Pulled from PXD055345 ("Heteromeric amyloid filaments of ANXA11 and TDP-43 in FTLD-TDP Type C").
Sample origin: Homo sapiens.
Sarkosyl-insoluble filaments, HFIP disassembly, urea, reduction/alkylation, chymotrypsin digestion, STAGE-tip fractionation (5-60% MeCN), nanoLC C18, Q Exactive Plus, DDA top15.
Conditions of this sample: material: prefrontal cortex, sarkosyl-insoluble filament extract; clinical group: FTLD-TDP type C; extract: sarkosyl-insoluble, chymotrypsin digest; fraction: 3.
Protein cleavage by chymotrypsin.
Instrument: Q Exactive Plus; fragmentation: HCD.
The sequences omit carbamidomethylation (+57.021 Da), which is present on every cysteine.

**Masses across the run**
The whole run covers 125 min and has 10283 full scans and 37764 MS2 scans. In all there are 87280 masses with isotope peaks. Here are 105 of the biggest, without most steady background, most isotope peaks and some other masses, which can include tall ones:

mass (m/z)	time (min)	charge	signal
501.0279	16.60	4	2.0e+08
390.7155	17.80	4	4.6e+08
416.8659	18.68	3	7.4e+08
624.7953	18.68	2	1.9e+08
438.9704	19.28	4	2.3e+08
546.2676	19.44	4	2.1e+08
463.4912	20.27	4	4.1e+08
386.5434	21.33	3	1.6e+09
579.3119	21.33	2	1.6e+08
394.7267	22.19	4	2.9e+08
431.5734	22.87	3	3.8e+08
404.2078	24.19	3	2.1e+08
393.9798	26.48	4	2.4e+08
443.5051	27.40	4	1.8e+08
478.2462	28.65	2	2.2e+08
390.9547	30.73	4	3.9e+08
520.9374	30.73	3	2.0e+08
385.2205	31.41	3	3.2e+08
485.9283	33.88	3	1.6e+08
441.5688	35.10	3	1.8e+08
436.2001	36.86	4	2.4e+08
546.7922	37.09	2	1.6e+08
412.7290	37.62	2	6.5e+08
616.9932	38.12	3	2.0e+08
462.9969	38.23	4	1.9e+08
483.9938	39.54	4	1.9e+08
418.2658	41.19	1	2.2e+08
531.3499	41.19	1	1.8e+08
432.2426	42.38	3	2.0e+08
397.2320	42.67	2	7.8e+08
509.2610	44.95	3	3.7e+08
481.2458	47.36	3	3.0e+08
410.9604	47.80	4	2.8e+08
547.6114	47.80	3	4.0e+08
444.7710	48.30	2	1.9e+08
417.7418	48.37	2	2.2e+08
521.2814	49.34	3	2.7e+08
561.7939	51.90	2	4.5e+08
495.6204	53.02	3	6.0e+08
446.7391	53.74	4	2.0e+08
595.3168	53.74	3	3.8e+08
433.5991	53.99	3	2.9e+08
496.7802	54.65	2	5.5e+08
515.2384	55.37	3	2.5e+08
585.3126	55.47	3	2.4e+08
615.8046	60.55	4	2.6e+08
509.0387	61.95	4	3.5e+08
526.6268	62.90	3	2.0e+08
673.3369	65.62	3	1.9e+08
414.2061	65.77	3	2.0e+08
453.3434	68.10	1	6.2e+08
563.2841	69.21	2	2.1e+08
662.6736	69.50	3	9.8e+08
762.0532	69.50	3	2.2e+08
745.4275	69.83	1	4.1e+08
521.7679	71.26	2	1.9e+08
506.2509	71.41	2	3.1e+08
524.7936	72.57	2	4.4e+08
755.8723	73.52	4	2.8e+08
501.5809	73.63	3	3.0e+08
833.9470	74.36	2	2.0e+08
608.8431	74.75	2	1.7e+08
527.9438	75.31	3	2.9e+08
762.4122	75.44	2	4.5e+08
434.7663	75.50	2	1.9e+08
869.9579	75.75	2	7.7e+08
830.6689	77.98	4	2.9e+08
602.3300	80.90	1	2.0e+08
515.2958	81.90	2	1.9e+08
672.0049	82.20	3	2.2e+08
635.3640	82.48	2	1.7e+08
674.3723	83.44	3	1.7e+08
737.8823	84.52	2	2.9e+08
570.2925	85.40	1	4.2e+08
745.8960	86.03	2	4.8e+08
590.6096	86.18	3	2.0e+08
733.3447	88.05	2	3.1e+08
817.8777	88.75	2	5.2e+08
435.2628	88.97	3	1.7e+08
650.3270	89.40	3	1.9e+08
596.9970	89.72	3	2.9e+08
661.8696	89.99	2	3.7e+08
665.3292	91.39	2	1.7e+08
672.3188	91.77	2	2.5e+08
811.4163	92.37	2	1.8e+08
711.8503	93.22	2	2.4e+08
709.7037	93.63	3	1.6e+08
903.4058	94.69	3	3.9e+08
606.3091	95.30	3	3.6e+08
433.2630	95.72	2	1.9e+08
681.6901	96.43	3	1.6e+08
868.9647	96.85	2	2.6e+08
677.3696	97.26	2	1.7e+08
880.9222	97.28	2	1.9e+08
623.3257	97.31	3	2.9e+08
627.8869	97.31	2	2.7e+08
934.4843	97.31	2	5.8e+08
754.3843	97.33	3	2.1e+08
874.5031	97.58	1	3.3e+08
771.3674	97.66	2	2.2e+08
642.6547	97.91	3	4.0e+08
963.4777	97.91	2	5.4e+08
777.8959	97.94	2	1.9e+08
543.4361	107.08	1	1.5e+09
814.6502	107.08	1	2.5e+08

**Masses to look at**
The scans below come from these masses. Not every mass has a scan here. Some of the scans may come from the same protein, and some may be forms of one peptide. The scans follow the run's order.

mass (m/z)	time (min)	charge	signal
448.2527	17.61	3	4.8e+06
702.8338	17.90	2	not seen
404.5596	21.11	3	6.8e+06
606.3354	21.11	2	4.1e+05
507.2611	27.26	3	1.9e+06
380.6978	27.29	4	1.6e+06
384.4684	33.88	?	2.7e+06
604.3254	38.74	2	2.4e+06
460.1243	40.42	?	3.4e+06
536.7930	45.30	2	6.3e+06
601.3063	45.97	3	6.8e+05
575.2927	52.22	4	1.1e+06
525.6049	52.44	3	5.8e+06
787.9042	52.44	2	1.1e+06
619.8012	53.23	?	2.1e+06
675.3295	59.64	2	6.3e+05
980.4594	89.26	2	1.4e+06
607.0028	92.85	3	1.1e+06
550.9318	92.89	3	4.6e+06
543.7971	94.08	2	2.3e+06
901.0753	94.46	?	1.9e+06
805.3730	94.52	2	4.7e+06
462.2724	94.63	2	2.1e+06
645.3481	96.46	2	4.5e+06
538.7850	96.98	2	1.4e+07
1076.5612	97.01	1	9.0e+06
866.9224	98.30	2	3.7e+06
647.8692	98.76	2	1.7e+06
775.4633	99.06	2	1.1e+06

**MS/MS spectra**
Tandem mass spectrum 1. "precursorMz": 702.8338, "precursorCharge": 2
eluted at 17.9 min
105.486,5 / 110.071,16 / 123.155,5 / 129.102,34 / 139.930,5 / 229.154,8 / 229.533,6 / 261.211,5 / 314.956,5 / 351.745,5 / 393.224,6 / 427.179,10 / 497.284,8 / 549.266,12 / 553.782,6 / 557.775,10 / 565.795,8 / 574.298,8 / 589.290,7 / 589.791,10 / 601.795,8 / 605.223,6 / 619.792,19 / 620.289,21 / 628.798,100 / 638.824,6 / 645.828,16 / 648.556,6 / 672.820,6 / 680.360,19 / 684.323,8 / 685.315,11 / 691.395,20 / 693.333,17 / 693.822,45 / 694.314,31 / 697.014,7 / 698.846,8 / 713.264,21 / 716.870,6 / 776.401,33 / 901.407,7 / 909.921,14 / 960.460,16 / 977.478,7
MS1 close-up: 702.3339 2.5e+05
Peak assignments: 393.224 (y3), 691.395 (y6), 977.478 (y9), 557.775 (y10^2+), 427.179 (b4), 713.264 (b7), 619.792 (b12^2+), 960.460 (y9-NH3), 549.266 (y10-NH3^2+), 693.333 (parent-H2O^2+), 693.822 (parent-NH3^2+), 110.071 (immonium H), 620.289 (b12^2+ iso1)
Peptide candidates:
#1 MASHGNDAARARF isolated at M+1 [probable, 90%]

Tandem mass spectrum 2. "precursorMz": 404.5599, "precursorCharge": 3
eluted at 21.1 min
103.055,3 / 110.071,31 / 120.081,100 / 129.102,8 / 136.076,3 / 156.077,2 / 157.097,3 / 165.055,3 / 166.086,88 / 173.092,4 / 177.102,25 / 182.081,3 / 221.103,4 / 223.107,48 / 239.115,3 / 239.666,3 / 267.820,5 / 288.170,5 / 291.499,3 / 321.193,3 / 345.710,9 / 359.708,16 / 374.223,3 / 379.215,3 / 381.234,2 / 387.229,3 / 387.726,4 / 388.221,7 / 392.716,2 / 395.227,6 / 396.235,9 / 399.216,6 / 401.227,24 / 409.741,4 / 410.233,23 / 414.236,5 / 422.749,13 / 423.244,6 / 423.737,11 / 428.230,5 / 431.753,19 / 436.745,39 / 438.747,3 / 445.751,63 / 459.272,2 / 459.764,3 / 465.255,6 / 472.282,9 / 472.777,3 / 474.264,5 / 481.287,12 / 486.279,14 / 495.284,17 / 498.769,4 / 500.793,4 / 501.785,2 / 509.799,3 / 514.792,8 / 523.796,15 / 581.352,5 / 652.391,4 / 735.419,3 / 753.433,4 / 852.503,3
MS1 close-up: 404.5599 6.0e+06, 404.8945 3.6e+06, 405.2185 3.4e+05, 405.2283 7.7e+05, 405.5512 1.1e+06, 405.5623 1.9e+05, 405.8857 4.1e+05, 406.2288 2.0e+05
Peak assignments: 166.086 (y1), 223.107 (y2), 581.352 (b5), 359.708 (b6^2+), 410.233 (b7^2+), 445.751 (b8^2+), 495.284 (b9^2+), 523.796 (b10^2+), 401.227 (b7-H2O^2+), 436.745 (b8-H2O^2+), 486.279 (b9-H2O^2+), 514.792 (b10-H2O^2+), 129.102 (int VG-CO), 157.097 (int VG), 173.092 (int TA), 221.103 (int HT-H2O), 239.115 (int HT), 110.071 (immonium H), 120.081 (immonium F)
Peptide candidates:
#1 RKAPQHTAVGF [secure, 99%]

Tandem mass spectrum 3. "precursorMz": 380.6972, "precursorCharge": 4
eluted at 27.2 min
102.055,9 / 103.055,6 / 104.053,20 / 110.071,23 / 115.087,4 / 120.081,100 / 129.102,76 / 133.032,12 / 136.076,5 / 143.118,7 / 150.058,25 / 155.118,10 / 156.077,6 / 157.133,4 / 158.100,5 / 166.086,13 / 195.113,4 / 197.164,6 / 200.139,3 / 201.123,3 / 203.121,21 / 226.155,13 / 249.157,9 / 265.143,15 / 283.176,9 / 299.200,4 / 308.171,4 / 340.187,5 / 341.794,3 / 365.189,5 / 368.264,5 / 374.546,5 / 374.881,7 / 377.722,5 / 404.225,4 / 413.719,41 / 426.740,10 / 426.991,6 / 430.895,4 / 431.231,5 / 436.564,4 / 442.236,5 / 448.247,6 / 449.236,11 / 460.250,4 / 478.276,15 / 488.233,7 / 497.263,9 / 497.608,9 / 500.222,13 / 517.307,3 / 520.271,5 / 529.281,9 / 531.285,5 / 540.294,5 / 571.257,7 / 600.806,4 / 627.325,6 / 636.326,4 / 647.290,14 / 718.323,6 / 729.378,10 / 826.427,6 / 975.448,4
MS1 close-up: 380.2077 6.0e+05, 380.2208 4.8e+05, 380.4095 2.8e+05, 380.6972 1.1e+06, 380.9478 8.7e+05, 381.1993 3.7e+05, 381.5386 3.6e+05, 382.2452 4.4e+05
Peak assignments: 150.058 (y1), 647.290 (b5), 718.323 (b6), 488.233 (b8^2+), 600.806 (b10^2+), 636.326 (b11^2+), 431.231 (y4-NH3), 627.325 (b11-H2O^2+), 500.222 (int NRND), 102.055 (immonium E), 104.053 (immonium M), 120.081 (immonium F)
Peptide candidates:
#1 FNRNDAKEPKAVM [probable, 95%]

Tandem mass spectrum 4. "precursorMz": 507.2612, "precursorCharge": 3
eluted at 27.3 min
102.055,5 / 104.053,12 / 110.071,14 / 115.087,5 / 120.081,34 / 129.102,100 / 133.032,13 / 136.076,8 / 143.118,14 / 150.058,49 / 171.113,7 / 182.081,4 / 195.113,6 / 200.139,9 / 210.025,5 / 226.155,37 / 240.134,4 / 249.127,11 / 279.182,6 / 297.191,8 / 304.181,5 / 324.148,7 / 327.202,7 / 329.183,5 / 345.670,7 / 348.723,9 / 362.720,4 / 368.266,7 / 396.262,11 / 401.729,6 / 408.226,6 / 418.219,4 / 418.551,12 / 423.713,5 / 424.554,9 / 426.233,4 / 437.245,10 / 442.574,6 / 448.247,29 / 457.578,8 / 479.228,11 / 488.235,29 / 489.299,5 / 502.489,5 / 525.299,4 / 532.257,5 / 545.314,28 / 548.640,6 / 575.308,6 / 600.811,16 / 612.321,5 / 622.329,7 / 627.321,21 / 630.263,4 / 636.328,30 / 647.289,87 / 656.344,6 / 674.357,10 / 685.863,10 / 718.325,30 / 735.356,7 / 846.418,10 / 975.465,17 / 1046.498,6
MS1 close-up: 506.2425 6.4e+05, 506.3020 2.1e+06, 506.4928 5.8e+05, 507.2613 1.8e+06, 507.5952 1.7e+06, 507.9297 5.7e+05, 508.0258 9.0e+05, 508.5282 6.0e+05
Same neutral mass as scan 3, in a different charge state and at about the same time. Shared peaks include that scan's b5, b6, b8^2+, b10^2+, b11^2+ and y1.
Peak assignments: 150.058 (y1), 249.127 (y2), 545.314 (y5), 674.357 (y6), 401.729 (y7^2+), 437.245 (y8^2+), 418.219 (b3), 532.257 (b4), 647.289 (b5), 324.148 (b5^2+), 718.325 (b6), 846.418 (b7), 423.713 (b7^2+), 975.465 (b8), 488.235 (b8^2+), 600.811 (b10^2+), 636.328 (b11^2+), 685.863 (b12^2+), 656.344 (y6-H2O), 630.263 (b5-NH3), 479.228 (b8-H2O^2+), 627.321 (b11-H2O^2+), 143.118 (int AV-CO), 171.113 (int AV), 200.139 (int AK), 226.155 (int PK), 297.191 (int PKA), 329.183 (int AKE), 396.262 (int PKAV), 426.233 (int AKEP), 102.055 (immonium E), 104.053 (immonium M), 120.081 (immonium F)
Peptide candidates:
#1 FNRNDAKEPKAVM [secure, 99%]

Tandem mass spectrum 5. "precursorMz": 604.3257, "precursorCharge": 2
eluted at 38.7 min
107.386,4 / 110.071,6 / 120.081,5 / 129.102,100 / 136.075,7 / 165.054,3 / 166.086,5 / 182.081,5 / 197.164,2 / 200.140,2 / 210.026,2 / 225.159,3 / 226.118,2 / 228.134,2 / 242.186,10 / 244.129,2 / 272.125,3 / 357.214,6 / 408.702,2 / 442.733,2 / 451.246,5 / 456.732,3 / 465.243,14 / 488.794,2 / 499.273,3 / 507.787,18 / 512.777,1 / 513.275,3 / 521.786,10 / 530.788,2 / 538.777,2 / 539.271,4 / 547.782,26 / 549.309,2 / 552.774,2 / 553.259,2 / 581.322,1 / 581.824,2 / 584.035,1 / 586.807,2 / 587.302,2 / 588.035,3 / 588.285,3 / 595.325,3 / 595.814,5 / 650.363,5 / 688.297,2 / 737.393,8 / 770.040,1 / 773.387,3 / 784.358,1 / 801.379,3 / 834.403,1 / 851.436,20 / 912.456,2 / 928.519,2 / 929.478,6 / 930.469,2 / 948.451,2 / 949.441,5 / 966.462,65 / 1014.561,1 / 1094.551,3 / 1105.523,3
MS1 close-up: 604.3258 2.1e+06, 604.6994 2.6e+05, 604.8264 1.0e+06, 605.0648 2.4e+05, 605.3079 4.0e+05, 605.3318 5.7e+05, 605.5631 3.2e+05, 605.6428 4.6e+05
Peak assignments: 166.086 (y1), 549.309 (y4), 650.363 (y5), 737.393 (y6), 851.436 (y7), 966.462 (y8), 1094.551 (y9), 547.782 (y9^2+), 242.186 (b2), 357.214 (b3), 929.478 (b8), 465.243 (b8^2+), 521.786 (b9^2+), 834.403 (y7-NH3), 948.451 (y8-H2O), 949.441 (y8-NH3), 538.777 (y9-H2O^2+), 539.271 (y9-NH3^2+), 225.159 (b2-NH3), 912.456 (b8-NH3), 456.732 (b8-NH3^2+), 512.777 (b9-H2O^2+), 513.275 (b9-NH3^2+), 595.814 (parent-NH3^2+), 200.140 (int NI-CO), 228.134 (int NI), 244.129 (int KD), 120.081 (immonium F)
Peptide candidates:
#1 LKDNSTRNIF [secure, 99%]

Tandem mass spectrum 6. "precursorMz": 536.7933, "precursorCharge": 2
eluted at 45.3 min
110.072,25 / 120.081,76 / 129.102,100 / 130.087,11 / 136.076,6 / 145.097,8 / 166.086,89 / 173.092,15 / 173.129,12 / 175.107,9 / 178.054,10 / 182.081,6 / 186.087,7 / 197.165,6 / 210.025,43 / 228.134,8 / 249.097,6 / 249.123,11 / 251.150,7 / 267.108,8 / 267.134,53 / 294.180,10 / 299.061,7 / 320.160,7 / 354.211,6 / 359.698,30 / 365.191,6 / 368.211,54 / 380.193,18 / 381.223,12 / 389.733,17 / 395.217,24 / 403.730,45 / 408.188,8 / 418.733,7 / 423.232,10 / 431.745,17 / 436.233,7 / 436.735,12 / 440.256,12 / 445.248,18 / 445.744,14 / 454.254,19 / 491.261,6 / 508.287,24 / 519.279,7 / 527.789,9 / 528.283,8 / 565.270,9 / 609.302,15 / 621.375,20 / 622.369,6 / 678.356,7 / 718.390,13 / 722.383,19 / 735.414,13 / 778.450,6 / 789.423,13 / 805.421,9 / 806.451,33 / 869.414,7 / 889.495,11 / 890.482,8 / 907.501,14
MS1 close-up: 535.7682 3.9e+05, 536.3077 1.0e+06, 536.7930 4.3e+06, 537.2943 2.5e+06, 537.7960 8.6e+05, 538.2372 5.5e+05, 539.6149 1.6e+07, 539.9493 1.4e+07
Peak assignments: 166.086 (y1), 267.134 (y2), 508.287 (b4), 621.375 (b5), 735.414 (b6), 368.211 (b6^2+), 806.451 (b7), 403.730 (b7^2+), 907.501 (b8), 454.254 (b8^2+), 249.123 (y2-H2O), 320.160 (y3-H2O), 491.261 (b4-NH3), 718.390 (b6-NH3), 359.698 (b6-NH3^2+), 789.423 (b7-NH3), 395.217 (b7-NH3^2+), 889.495 (b8-H2O), 445.248 (b8-H2O^2+), 445.744 (b8-NH3^2+), 527.789 (parent-H2O^2+), 528.283 (parent-NH3^2+), 145.097 (int AT-CO), 173.092 (int AT), 186.087 (int NA), 228.134 (int LN), 249.097 (int EH-H2O), 251.150 (int HL), 267.108 (int EH), 365.191 (int HLN), 380.193 (int IEH), 436.233 (int HLNA), 110.072 (immonium H), 120.081 (immonium F)
Peptide candidates:
#1 KIEHLNATF [secure, 99%]

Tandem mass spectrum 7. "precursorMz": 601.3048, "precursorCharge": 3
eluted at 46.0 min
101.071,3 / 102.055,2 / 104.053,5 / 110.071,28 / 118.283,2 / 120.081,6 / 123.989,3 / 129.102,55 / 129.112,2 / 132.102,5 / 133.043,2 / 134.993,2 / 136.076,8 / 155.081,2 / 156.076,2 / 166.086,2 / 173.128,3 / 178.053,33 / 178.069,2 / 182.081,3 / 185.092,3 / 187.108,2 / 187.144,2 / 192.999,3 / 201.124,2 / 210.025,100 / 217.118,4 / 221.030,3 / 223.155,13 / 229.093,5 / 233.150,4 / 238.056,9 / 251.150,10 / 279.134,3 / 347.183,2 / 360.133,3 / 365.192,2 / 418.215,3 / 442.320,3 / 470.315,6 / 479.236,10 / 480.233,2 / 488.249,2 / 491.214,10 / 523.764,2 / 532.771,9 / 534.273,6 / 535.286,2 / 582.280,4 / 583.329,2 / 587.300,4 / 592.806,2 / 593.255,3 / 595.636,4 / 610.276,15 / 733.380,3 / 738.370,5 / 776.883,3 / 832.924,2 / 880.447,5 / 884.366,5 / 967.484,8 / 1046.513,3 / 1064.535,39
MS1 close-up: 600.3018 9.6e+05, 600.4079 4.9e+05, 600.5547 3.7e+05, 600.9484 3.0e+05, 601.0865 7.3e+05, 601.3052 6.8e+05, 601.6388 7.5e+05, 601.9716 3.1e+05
Peak assignments: 132.102 (y1), 233.150 (y2), 733.380 (y6), 880.447 (y7), 967.484 (y8), 1064.535 (y9), 532.771 (y9^2+), 832.924 (y14^2+), 251.150 (b2), 365.192 (b3), 479.236 (b4), 610.276 (b5), 738.370 (b6), 418.215 (b7^2+), 523.764 (y9-H2O^2+), 347.183 (b3-H2O), 593.255 (b5-NH3), 223.155 (a2), 582.280 (a5), 360.133 (int NNM), 102.055 (immonium E), 104.053 (immonium M), 110.071 (immonium H), 120.081 (immonium F), 129.112 (immonium R)
Peptide candidates:
#1 HINNMKPSFTRENTL [secure, 99%]

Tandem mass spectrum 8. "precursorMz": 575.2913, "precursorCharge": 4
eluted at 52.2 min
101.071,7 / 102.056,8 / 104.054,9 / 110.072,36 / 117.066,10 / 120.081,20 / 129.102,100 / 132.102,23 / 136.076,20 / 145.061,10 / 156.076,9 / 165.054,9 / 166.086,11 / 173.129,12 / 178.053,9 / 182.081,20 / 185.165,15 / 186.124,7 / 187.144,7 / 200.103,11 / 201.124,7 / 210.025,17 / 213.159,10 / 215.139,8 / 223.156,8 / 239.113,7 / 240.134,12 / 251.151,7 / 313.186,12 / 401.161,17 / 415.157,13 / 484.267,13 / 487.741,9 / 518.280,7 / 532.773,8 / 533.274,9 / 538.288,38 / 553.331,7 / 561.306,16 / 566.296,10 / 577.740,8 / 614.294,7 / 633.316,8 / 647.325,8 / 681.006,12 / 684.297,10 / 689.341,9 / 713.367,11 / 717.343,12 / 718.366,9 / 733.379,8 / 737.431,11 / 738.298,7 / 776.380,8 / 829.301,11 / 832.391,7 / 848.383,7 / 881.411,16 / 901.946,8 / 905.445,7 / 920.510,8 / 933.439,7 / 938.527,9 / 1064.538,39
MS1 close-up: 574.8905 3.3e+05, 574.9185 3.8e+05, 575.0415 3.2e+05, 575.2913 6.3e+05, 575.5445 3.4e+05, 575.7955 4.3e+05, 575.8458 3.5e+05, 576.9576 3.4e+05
Peak assignments: 132.102 (y1), 733.379 (y6), 1064.538 (y9), 532.773 (y9^2+), 776.380 (y13^2+), 718.366 (y18^3+), 145.061 (b2), 633.316 (b6), 487.741 (b9^2+), 215.139 (y2-H2O), 240.134 (b3-H2O), 117.066 (a2), 313.186 (int KPS), 102.056 (immonium E), 104.054 (immonium M), 110.072 (immonium H), 120.081 (immonium F), 533.274 (y9^2+ iso1)
Peptide candidates:
#1 GSLTHHINNMKPSFTRENTL isolated at M+1 [probable, 90%]

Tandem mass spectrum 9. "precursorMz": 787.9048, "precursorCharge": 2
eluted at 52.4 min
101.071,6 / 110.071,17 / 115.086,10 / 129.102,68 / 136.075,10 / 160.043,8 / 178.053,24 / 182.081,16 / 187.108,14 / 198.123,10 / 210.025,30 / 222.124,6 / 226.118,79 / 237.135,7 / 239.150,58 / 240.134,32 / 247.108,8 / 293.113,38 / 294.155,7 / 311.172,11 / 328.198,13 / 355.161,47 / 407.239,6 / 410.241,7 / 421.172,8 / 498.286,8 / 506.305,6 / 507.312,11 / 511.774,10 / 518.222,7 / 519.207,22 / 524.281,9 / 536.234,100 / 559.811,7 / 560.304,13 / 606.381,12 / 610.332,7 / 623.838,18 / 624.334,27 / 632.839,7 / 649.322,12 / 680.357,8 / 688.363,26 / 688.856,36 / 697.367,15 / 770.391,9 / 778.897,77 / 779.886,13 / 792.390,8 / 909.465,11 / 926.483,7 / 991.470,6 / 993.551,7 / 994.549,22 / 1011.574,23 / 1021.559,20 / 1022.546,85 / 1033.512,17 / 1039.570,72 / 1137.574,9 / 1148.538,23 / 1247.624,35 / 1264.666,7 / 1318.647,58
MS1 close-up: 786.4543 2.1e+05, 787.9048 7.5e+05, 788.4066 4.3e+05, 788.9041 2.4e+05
Peak assignments: 182.081 (y1), 536.234 (y4), 649.322 (y5), 1033.512 (y8), 1148.538 (y9), 1247.624 (y10), 1318.647 (y11), 328.198 (b3), 926.483 (b8), 1039.570 (b9), 1264.666 (b11), 632.839 (b11^2+), 697.367 (b12^2+), 293.113 (y2-H2O), 421.172 (y3-H2O), 518.222 (y4-H2O), 519.207 (y4-NH3), 239.150 (b2-H2O), 240.134 (b2-NH3), 311.172 (b3-NH3), 410.241 (b4-NH3), 524.281 (b5-H2O), 909.465 (b8-NH3), 1021.559 (b9-H2O), 1022.546 (b9-NH3), 511.774 (b9-NH3^2+), 559.811 (b10-H2O^2+), 560.304 (b10-NH3^2+), 623.838 (b11-H2O^2+), 624.334 (b11-NH3^2+), 688.363 (b12-H2O^2+), 688.856 (b12-NH3^2+), 101.071 (a1), 1011.574 (a9), 778.897 (parent-H2O^2+), 198.123 (int PQ-CO), 226.118 (int PQ), 355.161 (int PQE), 498.286 (int RPML), 136.075 (immonium Y)
Peptide candidates:
#1 QKAVDRPMLPQEY [secure, 99%]

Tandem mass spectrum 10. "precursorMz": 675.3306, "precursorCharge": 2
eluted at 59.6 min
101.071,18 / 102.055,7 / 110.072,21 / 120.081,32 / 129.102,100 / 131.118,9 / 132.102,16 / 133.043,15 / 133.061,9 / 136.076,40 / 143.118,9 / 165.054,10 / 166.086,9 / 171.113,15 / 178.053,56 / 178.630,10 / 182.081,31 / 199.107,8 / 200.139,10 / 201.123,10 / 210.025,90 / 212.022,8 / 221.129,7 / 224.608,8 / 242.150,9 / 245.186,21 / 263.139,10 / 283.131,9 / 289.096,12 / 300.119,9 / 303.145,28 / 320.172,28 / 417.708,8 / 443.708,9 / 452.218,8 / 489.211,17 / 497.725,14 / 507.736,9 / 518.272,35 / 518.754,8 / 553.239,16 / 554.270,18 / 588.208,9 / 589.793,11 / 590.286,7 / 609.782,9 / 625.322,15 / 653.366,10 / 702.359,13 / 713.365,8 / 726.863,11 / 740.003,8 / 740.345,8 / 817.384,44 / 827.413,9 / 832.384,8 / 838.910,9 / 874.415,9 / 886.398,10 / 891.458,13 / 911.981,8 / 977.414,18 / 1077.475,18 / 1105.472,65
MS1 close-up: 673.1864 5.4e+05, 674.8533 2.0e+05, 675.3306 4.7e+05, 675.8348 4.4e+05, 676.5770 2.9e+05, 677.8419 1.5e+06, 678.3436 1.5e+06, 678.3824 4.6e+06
Peak assignments: 132.102 (y1), 245.186 (y2), 832.384 (y7), 320.172 (b2), 518.272 (b4), 702.359 (b6), 817.384 (b7), 977.414 (b8), 489.211 (b8^2+), 1105.472 (b9), 553.239 (b9^2+), 609.782 (b10^2+), 303.145 (b2-NH3), 1077.475 (a9), 300.119 (int PSD), 588.208 (int PSDCQ), 101.071 (immonium Q), 133.043 (immonium C(cam)), 136.076 (immonium Y)
Peptide candidates:
#1 YRPTPSDCQLL [secure, 99%]

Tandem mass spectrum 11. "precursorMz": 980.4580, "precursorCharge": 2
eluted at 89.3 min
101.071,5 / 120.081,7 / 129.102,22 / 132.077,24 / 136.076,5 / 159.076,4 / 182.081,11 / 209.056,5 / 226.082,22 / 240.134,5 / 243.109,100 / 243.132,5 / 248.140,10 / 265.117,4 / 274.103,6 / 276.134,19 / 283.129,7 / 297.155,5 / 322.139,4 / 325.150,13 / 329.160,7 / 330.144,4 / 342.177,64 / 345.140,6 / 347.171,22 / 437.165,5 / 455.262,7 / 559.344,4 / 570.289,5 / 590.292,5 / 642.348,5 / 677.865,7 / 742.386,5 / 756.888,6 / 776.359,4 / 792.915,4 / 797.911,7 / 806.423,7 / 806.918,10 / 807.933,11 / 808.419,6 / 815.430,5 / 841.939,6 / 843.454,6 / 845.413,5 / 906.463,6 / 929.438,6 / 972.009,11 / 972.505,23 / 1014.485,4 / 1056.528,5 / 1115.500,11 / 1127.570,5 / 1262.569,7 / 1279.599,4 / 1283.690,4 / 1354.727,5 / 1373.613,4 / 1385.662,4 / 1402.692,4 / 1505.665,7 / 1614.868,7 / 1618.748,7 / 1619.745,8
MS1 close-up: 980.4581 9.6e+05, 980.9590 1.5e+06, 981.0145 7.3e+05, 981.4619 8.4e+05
Peak assignments: 182.081 (y1), 283.129 (y2), 929.438 (y8), 1115.500 (y10), 1262.569 (y11), 1505.665 (y13), 1618.748 (y14), 243.109 (b2), 342.177 (b3), 455.262 (b4), 570.289 (b5), 845.413 (b7), 265.117 (y2-H2O), 322.139 (y3-H2O), 437.165 (y4-H2O), 1373.613 (y12-NH3), 226.082 (b2-NH3), 325.150 (b3-NH3), 159.076 (int GT), 248.140 (int QF-CO), 274.103 (int DGT), 276.134 (int QF), 345.140 (int ADGT), 347.171 (int FQA), 101.071 (immonium Q), 120.081 (immonium F), 136.076 (immonium Y), 1619.745 (y14 iso1)
Peptide candidates:
#1 NQVLDQFGEKFQADGTY [secure, 99%]

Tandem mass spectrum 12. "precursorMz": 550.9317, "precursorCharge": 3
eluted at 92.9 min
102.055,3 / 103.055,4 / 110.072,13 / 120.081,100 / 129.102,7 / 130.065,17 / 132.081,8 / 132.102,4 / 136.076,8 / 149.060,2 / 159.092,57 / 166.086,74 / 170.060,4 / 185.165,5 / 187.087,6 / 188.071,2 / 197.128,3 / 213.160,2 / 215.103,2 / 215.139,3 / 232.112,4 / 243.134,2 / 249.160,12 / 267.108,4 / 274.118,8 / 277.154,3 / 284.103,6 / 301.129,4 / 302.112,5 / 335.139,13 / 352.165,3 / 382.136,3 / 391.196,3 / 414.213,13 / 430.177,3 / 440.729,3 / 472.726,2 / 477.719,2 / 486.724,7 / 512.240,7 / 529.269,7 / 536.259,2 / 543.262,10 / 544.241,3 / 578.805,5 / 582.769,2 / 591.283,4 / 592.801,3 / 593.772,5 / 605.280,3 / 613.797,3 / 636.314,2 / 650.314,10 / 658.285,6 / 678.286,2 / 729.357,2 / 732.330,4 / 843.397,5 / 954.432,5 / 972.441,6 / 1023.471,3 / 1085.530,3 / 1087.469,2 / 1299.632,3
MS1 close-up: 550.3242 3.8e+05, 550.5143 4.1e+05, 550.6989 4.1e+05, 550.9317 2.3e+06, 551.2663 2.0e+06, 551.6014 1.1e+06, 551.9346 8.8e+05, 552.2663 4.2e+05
Peak assignments: 166.086 (y1), 352.165 (y2), 277.154 (b2), 414.213 (b3), 658.285 (b5), 843.397 (b7), 972.441 (b8), 486.724 (b8^2+), 1085.530 (b9), 592.801 (b10^2+), 1299.632 (b11), 650.314 (b11^2+), 954.432 (b8-H2O), 477.719 (b8-H2O^2+), 249.160 (a2), 185.165 (int IV-CO), 213.160 (int IV), 215.103 (int VD), 215.139 (int EI-CO), 243.134 (int EI), 267.108 (int HE), 274.118 (int DW-CO), 301.129 (int YH), 302.112 (int DW), 382.136 (int HED), 102.055 (immonium E), 110.072 (immonium H), 120.081 (immonium F), 136.076 (immonium Y), 159.092 (immonium W)
Peptide candidates:
#1 IYHEDGKEIVDWF [secure, 99%]

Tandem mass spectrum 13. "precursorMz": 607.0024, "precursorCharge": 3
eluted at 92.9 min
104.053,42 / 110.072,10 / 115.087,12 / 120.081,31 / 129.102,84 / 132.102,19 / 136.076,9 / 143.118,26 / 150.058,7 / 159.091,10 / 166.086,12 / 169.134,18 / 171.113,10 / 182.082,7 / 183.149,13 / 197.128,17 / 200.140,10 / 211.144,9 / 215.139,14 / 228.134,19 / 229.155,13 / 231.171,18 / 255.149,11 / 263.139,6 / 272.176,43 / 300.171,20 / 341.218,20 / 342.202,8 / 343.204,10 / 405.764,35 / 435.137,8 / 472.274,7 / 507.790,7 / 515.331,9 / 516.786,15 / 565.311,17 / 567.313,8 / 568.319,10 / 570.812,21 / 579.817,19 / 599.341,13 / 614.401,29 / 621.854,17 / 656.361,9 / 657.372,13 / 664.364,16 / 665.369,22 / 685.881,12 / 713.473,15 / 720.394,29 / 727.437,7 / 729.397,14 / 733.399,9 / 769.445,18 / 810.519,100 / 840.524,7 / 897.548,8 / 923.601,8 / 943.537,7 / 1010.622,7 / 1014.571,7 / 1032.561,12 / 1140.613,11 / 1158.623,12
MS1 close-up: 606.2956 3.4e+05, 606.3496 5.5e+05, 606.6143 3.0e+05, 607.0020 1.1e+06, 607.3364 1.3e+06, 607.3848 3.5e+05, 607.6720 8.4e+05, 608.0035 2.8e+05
Peak assignments: 132.102 (y1), 231.171 (y2), 300.171 (b2), 1032.561 (b9), 516.786 (b9^2+), 565.311 (b10^2+), 621.854 (b11^2+), 657.372 (b12^2+), 685.881 (b13^2+), 729.397 (b14^2+), 720.394 (b14-H2O^2+), 272.176 (a2), 104.053 (immonium M), 110.072 (immonium H), 159.091 (immonium W)
Peptide candidates:
#1 WLPKAHVEAPIAGSMVL [secure, 99%]

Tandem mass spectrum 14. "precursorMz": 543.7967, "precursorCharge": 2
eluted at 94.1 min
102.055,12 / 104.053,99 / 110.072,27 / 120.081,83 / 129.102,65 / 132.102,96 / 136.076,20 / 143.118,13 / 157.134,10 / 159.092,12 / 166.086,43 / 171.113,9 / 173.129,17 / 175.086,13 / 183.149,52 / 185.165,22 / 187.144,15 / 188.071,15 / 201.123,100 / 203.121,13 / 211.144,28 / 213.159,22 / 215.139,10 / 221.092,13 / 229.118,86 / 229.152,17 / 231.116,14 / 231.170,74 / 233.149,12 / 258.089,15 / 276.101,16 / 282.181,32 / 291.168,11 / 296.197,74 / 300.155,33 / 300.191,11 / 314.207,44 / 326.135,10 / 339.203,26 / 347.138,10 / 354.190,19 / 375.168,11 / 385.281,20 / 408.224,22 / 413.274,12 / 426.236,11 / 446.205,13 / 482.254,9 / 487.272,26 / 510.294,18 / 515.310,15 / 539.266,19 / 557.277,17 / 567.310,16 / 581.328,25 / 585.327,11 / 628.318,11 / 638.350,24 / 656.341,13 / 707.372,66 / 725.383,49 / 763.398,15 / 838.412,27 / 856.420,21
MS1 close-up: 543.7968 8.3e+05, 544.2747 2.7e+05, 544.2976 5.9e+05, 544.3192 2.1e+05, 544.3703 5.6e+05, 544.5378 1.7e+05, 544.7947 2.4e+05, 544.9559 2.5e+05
Relative to scan 13, the neutral mass is about 732.41 Da lighter. Recurring here: scan 13's y1 and y2. Shifted by that mass: scan 13's b9 to 300.155 (b3 here).
Peak assignments: 132.102 (y1), 231.170 (y2), 229.118 (b2), 300.155 (b3), 510.294 (b5), 581.328 (b6), 638.350 (b7), 725.383 (b8), 856.420 (b9), 213.159 (y2-H2O), 707.372 (b8-H2O), 838.412 (b9-H2O), 201.123 (a2), 183.149 (int PI-CO), 203.121 (int MV-CO), 211.144 (int PI), 231.116 (int MV), 258.089 (int GSM-H2O), 276.101 (int GSM), 282.181 (int API), 339.203 (int PIAG), 347.138 (int AGSM), 375.168 (int GSMV), 426.236 (int PIAGS), 557.277 (int PIAGSM), 102.055 (immonium E), 104.053 (immonium M)
Peptide candidates:
#1 VEAPIAGSMVL [secure, 99%]

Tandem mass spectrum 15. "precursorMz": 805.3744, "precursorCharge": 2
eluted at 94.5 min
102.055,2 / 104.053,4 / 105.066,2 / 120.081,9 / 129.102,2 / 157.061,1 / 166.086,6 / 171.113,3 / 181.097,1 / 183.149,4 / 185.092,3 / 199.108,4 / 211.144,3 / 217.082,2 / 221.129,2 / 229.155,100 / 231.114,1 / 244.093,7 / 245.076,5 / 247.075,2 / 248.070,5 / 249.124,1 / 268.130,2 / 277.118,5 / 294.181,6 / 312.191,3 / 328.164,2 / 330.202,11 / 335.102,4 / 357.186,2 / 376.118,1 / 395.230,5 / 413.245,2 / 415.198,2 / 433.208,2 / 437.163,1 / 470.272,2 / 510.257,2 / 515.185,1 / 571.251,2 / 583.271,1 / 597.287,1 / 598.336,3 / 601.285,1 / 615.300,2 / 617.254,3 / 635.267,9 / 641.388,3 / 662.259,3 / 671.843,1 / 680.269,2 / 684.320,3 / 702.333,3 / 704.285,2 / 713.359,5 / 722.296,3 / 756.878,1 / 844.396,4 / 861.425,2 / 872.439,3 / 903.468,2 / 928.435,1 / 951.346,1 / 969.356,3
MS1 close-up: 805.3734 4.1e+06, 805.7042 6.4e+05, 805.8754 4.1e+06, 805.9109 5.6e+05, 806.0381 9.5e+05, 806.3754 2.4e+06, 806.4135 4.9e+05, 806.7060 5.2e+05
Peak assignments: 229.155 (y2), 330.202 (y3), 641.388 (y6), 248.070 (b2), 335.102 (b3), 680.269 (b6), 969.356 (b9), 211.144 (y2-H2O), 312.191 (y3-H2O), 662.259 (b6-H2O), 951.346 (b9-H2O), 171.113 (int PT-CO), 181.097 (int PT-H2O), 185.092 (int SP), 199.108 (int PT), 221.129 (int TF-CO), 231.114 (int TF-H2O), 249.124 (int TF), 433.208 (int SPTF), 437.163 (int FSSD), 635.267 (int PTFSSD), 120.081 (immonium F)
Peptide candidates:
#1 SCSPTFSSDPLTTPL [probable, 90%]

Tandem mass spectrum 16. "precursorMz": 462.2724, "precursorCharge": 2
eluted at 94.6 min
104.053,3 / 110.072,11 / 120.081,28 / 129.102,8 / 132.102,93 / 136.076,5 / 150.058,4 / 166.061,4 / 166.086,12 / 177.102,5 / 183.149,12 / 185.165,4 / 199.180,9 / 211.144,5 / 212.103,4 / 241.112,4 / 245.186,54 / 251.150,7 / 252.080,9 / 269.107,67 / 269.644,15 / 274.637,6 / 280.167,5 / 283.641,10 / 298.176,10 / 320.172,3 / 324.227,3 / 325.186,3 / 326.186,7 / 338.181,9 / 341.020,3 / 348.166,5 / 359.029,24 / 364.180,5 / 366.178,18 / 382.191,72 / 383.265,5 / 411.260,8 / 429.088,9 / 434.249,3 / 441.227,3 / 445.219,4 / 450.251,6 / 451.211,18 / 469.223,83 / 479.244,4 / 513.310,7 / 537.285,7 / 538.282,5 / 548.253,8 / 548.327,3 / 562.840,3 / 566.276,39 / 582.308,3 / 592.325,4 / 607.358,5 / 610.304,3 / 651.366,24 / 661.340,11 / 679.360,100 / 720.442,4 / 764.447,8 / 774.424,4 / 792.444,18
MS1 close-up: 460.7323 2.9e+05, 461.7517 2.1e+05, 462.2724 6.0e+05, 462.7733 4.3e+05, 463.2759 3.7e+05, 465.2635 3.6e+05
Peak assignments: 132.102 (y1), 245.186 (y2), 269.107 (b2), 382.191 (b3), 469.223 (b4), 566.276 (b5), 283.641 (b5^2+), 679.360 (b6), 792.444 (b7), 364.180 (b3-H2O), 451.211 (b4-H2O), 274.637 (b5-H2O^2+), 241.112 (a2), 441.227 (a4), 538.282 (a5), 651.366 (a6), 764.447 (a7), 183.149 (int PI-CO), 211.144 (int PI), 251.150 (int HL), 280.167 (int LSP-H2O), 298.176 (int LSP), 320.172 (int HLS-H2O), 324.227 (int PIL), 338.181 (int HLS), 411.260 (int LSPI), 104.053 (immonium M), 110.072 (immonium H)
Peptide candidates:
#1 MHLSPILL [probable, 95%]

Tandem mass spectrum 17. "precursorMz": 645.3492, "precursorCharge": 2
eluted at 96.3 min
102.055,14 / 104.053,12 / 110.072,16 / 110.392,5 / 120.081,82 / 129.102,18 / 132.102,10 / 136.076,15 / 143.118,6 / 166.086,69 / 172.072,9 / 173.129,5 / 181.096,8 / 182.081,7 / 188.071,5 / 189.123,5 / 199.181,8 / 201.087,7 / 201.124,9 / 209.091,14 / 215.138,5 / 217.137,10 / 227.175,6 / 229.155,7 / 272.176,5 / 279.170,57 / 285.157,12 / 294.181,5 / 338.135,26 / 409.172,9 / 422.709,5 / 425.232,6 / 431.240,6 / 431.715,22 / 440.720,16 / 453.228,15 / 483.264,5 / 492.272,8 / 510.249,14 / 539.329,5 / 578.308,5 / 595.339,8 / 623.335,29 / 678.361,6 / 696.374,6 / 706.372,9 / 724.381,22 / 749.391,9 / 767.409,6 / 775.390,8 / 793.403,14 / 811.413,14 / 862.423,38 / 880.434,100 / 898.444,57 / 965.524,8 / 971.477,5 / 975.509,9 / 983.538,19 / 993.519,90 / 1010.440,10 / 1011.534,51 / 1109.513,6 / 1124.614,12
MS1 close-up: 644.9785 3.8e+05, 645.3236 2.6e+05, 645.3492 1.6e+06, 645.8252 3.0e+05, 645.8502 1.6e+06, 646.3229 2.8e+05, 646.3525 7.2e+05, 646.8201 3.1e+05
Peak assignments: 166.086 (y1), 279.170 (y2), 453.228 (b4), 510.249 (b5), 623.335 (b6), 724.381 (b7), 811.413 (b8), 898.444 (b9), 1011.534 (b10), 1124.614 (b11), 706.372 (b7-H2O), 793.403 (b8-H2O), 880.434 (b9-H2O), 440.720 (b9-H2O^2+), 993.519 (b10-H2O), 217.137 (a2), 425.232 (a4), 595.339 (a6), 983.538 (a10), 173.129 (int SL-CO), 199.181 (int LL-CO), 201.124 (int SL), 215.138 (int LT), 227.175 (int LL), 104.053 (immonium M), 110.072 (immonium H), 120.081 (immonium F)
Peptide candidates:
#1 MIAHGLTSSLLF [secure, 99%]

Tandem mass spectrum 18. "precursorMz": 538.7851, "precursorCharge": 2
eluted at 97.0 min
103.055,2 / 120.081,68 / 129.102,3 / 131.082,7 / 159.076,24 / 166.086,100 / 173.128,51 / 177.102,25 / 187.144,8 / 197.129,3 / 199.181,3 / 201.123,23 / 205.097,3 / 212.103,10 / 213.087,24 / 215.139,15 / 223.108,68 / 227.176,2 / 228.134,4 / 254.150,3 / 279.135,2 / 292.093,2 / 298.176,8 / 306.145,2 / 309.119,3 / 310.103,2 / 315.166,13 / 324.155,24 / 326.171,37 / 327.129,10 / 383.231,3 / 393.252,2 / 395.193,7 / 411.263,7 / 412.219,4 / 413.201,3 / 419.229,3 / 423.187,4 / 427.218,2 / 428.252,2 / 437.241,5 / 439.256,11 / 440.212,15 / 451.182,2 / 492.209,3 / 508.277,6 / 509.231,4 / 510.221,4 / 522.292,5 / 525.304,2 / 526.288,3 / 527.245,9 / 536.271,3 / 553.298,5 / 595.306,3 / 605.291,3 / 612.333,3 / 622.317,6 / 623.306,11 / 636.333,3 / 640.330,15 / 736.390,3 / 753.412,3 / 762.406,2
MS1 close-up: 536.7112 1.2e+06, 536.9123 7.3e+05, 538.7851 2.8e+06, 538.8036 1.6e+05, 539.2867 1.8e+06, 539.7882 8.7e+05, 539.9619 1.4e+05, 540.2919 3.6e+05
Peak assignments: 166.086 (y1), 223.108 (y2), 324.155 (y3), 437.241 (y4), 762.406 (y7), 201.123 (b2), 315.166 (b3), 412.219 (b4), 527.245 (b5), 640.330 (b6), 753.412 (b7), 205.097 (y2-H2O), 306.145 (y3-H2O), 419.229 (y4-H2O), 395.193 (b4-NH3), 509.231 (b5-H2O), 510.221 (b5-NH3), 622.317 (b6-H2O), 623.306 (b6-NH3), 736.390 (b7-NH3), 173.128 (a2), 612.333 (a6), 131.082 (int TG-CO), 159.076 (int TG), 187.144 (int IT-CO), 197.129 (int IT-H2O), 199.181 (int II-CO), 212.103 (int NP), 213.087 (int PD), 215.139 (int IT), 227.176 (int II), 228.134 (int LN), 326.171 (int PDI), 327.129 (int NPD), 439.256 (int PDII), 440.212 (int LNPD), 120.081 (immonium F)
Peptide candidates:
#1 SLNPDIITGF [secure, 99%]

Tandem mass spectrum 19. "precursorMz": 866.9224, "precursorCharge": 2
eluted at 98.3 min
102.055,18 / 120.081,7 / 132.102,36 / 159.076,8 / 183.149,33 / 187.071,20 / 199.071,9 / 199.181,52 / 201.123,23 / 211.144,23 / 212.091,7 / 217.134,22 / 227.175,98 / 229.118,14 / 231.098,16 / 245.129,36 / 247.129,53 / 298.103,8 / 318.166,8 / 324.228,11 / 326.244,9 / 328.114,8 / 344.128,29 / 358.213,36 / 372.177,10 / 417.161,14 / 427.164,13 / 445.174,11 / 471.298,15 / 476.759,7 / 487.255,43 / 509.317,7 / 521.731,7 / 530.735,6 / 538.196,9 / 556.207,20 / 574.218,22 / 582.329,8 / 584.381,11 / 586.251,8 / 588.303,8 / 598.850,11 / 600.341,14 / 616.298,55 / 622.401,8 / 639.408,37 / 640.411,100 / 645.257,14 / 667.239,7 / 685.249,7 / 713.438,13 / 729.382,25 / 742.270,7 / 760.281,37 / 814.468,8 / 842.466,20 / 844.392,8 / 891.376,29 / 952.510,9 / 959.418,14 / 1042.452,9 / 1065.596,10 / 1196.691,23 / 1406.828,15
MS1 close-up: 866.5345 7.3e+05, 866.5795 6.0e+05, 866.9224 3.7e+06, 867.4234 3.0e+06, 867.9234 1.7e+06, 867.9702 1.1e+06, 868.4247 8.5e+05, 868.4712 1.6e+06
Peak assignments: 132.102 (y1), 247.129 (y2), 318.166 (y3), 891.376 (y8), 227.175 (b2), 324.228 (b3), 471.298 (b4), 584.381 (b5), 842.466 (b7), 229.118 (y2-H2O), 199.181 (a2), 814.468 (a7), 344.128 (int PMD), 358.213 (int LPF), 372.177 (int LEE), 417.161 (int DTEA), 445.174 (int PMDT), 487.255 (int PFLE), 574.218 (int PMDTE), 616.298 (int PFLEE), 645.257 (int PMDTEA), 102.055 (immonium E), 120.081 (immonium F)
Peptide candidates:
#1 LLPFLEEPMDTEADL [secure, 99%]

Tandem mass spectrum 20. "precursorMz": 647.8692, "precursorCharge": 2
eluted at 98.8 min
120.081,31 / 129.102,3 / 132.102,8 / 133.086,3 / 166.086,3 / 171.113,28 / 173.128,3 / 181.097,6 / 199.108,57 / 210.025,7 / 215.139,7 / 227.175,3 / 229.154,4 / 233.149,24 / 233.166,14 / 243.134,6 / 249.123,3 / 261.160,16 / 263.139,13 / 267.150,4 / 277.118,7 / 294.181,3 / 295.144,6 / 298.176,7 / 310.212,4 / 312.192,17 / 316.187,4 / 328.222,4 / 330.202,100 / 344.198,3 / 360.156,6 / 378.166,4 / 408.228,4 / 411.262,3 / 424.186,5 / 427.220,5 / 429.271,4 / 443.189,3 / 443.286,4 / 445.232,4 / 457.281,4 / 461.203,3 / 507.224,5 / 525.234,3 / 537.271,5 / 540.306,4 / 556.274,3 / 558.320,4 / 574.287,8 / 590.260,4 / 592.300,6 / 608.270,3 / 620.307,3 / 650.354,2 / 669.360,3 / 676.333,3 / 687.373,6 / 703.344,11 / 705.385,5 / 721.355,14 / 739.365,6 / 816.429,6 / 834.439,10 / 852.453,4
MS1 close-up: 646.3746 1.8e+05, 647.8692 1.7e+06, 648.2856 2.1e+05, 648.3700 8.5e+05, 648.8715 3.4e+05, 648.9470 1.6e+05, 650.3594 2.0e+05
Peak assignments: 132.102 (y1), 233.149 (y2), 330.202 (y3), 443.286 (y4), 261.160 (b2), 408.228 (b3), 537.271 (b4), 739.365 (b6), 852.453 (b7), 215.139 (y2-H2O), 312.192 (y3-H2O), 620.307 (b5-H2O), 721.355 (b6-H2O), 834.439 (b7-H2O), 233.166 (a2), 171.113 (int PT-CO), 181.097 (int PT-H2O), 199.108 (int PT), 227.175 (int LI), 249.123 (int FE-CO), 267.150 (int FF-CO), 277.118 (int FE), 295.144 (int FF), 298.176 (int TTL-H2O), 310.212 (int TLI-H2O), 316.187 (int TTL), 328.222 (int TLI), 360.156 (int FET-H2O), 378.166 (int FET), 424.186 (int FFE), 429.271 (int TTLI), 445.232 (int ETTL), 525.234 (int FFET), 120.081 (immonium F)
Peptide candidates:
#1 IFFETTLIPTL [secure, 99%]

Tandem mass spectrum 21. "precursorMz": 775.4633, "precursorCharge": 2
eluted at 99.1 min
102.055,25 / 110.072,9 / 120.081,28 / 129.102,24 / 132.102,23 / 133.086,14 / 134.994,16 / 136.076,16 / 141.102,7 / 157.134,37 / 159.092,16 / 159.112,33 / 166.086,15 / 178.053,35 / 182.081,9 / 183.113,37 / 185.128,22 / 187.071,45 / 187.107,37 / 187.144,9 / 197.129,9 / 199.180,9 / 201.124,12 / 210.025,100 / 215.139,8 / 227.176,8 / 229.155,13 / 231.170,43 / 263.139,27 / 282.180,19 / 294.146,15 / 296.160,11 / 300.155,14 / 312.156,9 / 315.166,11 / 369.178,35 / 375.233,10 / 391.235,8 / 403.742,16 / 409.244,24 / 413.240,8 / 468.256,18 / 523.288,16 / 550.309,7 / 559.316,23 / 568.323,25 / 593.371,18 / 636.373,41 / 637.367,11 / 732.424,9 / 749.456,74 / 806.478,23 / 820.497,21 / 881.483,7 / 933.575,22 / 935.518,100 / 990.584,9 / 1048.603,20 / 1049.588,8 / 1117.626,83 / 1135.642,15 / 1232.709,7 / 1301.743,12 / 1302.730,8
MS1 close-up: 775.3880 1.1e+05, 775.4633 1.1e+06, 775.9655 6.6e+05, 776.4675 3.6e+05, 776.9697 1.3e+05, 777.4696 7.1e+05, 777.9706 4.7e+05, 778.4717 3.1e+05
Peak assignments: 132.102 (y1), 231.170 (y2), 185.128 (b2), 282.180 (b3), 593.371 (b6), 820.497 (b8), 933.575 (b9), 990.584 (b10), 1232.709 (b12), 1301.743 (b13-H2O), 1302.730 (b13-NH3), 157.134 (a2), 102.055 (immonium E)
Peptide candidates:
#1 ALPPTINLLGELSVL [secure, 99%]

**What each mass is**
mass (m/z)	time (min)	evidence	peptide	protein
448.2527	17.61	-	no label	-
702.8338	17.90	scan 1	MASHGNDAARARF isolated at M+1	ADAP1
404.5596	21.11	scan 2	RKAPQHTAVGF	PSMD3
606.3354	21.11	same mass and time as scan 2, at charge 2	RKAPQHTAVGF	PSMD3
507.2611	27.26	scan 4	FNRNDAKEPKAVM	ADAP1
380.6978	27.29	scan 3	FNRNDAKEPKAVM	ADAP1
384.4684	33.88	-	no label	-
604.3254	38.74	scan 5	LKDNSTRNIF	ADAP1
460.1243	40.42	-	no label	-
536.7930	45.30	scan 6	KIEHLNATF	ADAP1
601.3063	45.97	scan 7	HINNMKPSFTRENTL	MT-ND4
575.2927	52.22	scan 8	GSLTHHINNMKPSFTRENTL isolated at M+1	MT-ND4
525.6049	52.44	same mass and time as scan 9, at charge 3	QKAVDRPMLPQEY	ADAP1
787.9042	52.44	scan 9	QKAVDRPMLPQEY	ADAP1
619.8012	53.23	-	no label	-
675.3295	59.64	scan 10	YRPTPSDCQLL	ADAP1
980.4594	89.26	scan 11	NQVLDQFGEKFQADGTY	PSMD3
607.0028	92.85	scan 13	WLPKAHVEAPIAGSMVL	MT-ND4
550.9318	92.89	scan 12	IYHEDGKEIVDWF	ADAP1
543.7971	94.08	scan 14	VEAPIAGSMVL	MT-ND4
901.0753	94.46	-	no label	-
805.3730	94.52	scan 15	SCSPTFSSDPLTTPL	MT-ND4
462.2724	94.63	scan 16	MHLSPILL	MT-ND4
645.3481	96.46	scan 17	MIAHGLTSSLLF	MT-ND4
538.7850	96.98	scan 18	SLNPDIITGF	MT-ND4
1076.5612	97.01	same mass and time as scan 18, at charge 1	SLNPDIITGF	MT-ND4
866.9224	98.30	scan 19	LLPFLEEPMDTEADL	PSMD3
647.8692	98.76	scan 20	IFFETTLIPTL	MT-ND4
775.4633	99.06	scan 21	ALPPTINLLGELSVL	MT-ND4

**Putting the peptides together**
- Scans 1, 3, 4, 5, 6, 9, 10 and 12: 7 peptides of Arf-GAP with dual PH domain-containing protein 1 (ADAP1, O75689). These scans cover residues 73-85, 94-104, 163-184, 200-222 and 352-364 of its 374 residues.
- Scans 2, 11 and 19: 3 peptides of 26S proteasome non-ATPase regulatory subunit 3 (PSMD3, O43242). These scans cover residues 131-145, 314-324 and 376-392 of its 534 residues.
- Scans 7, 8, 13, 14, 15, 16, 17, 18, 20 and 21: 10 peptides of NADH-ubiquinone oxidoreductase chain 4 (MT-ND4, P03905). These scans cover residues 51-65, 120-130, 215-231, 316-327, 368-382, 417-436, 439-446 and 448-457 of its 459 residues.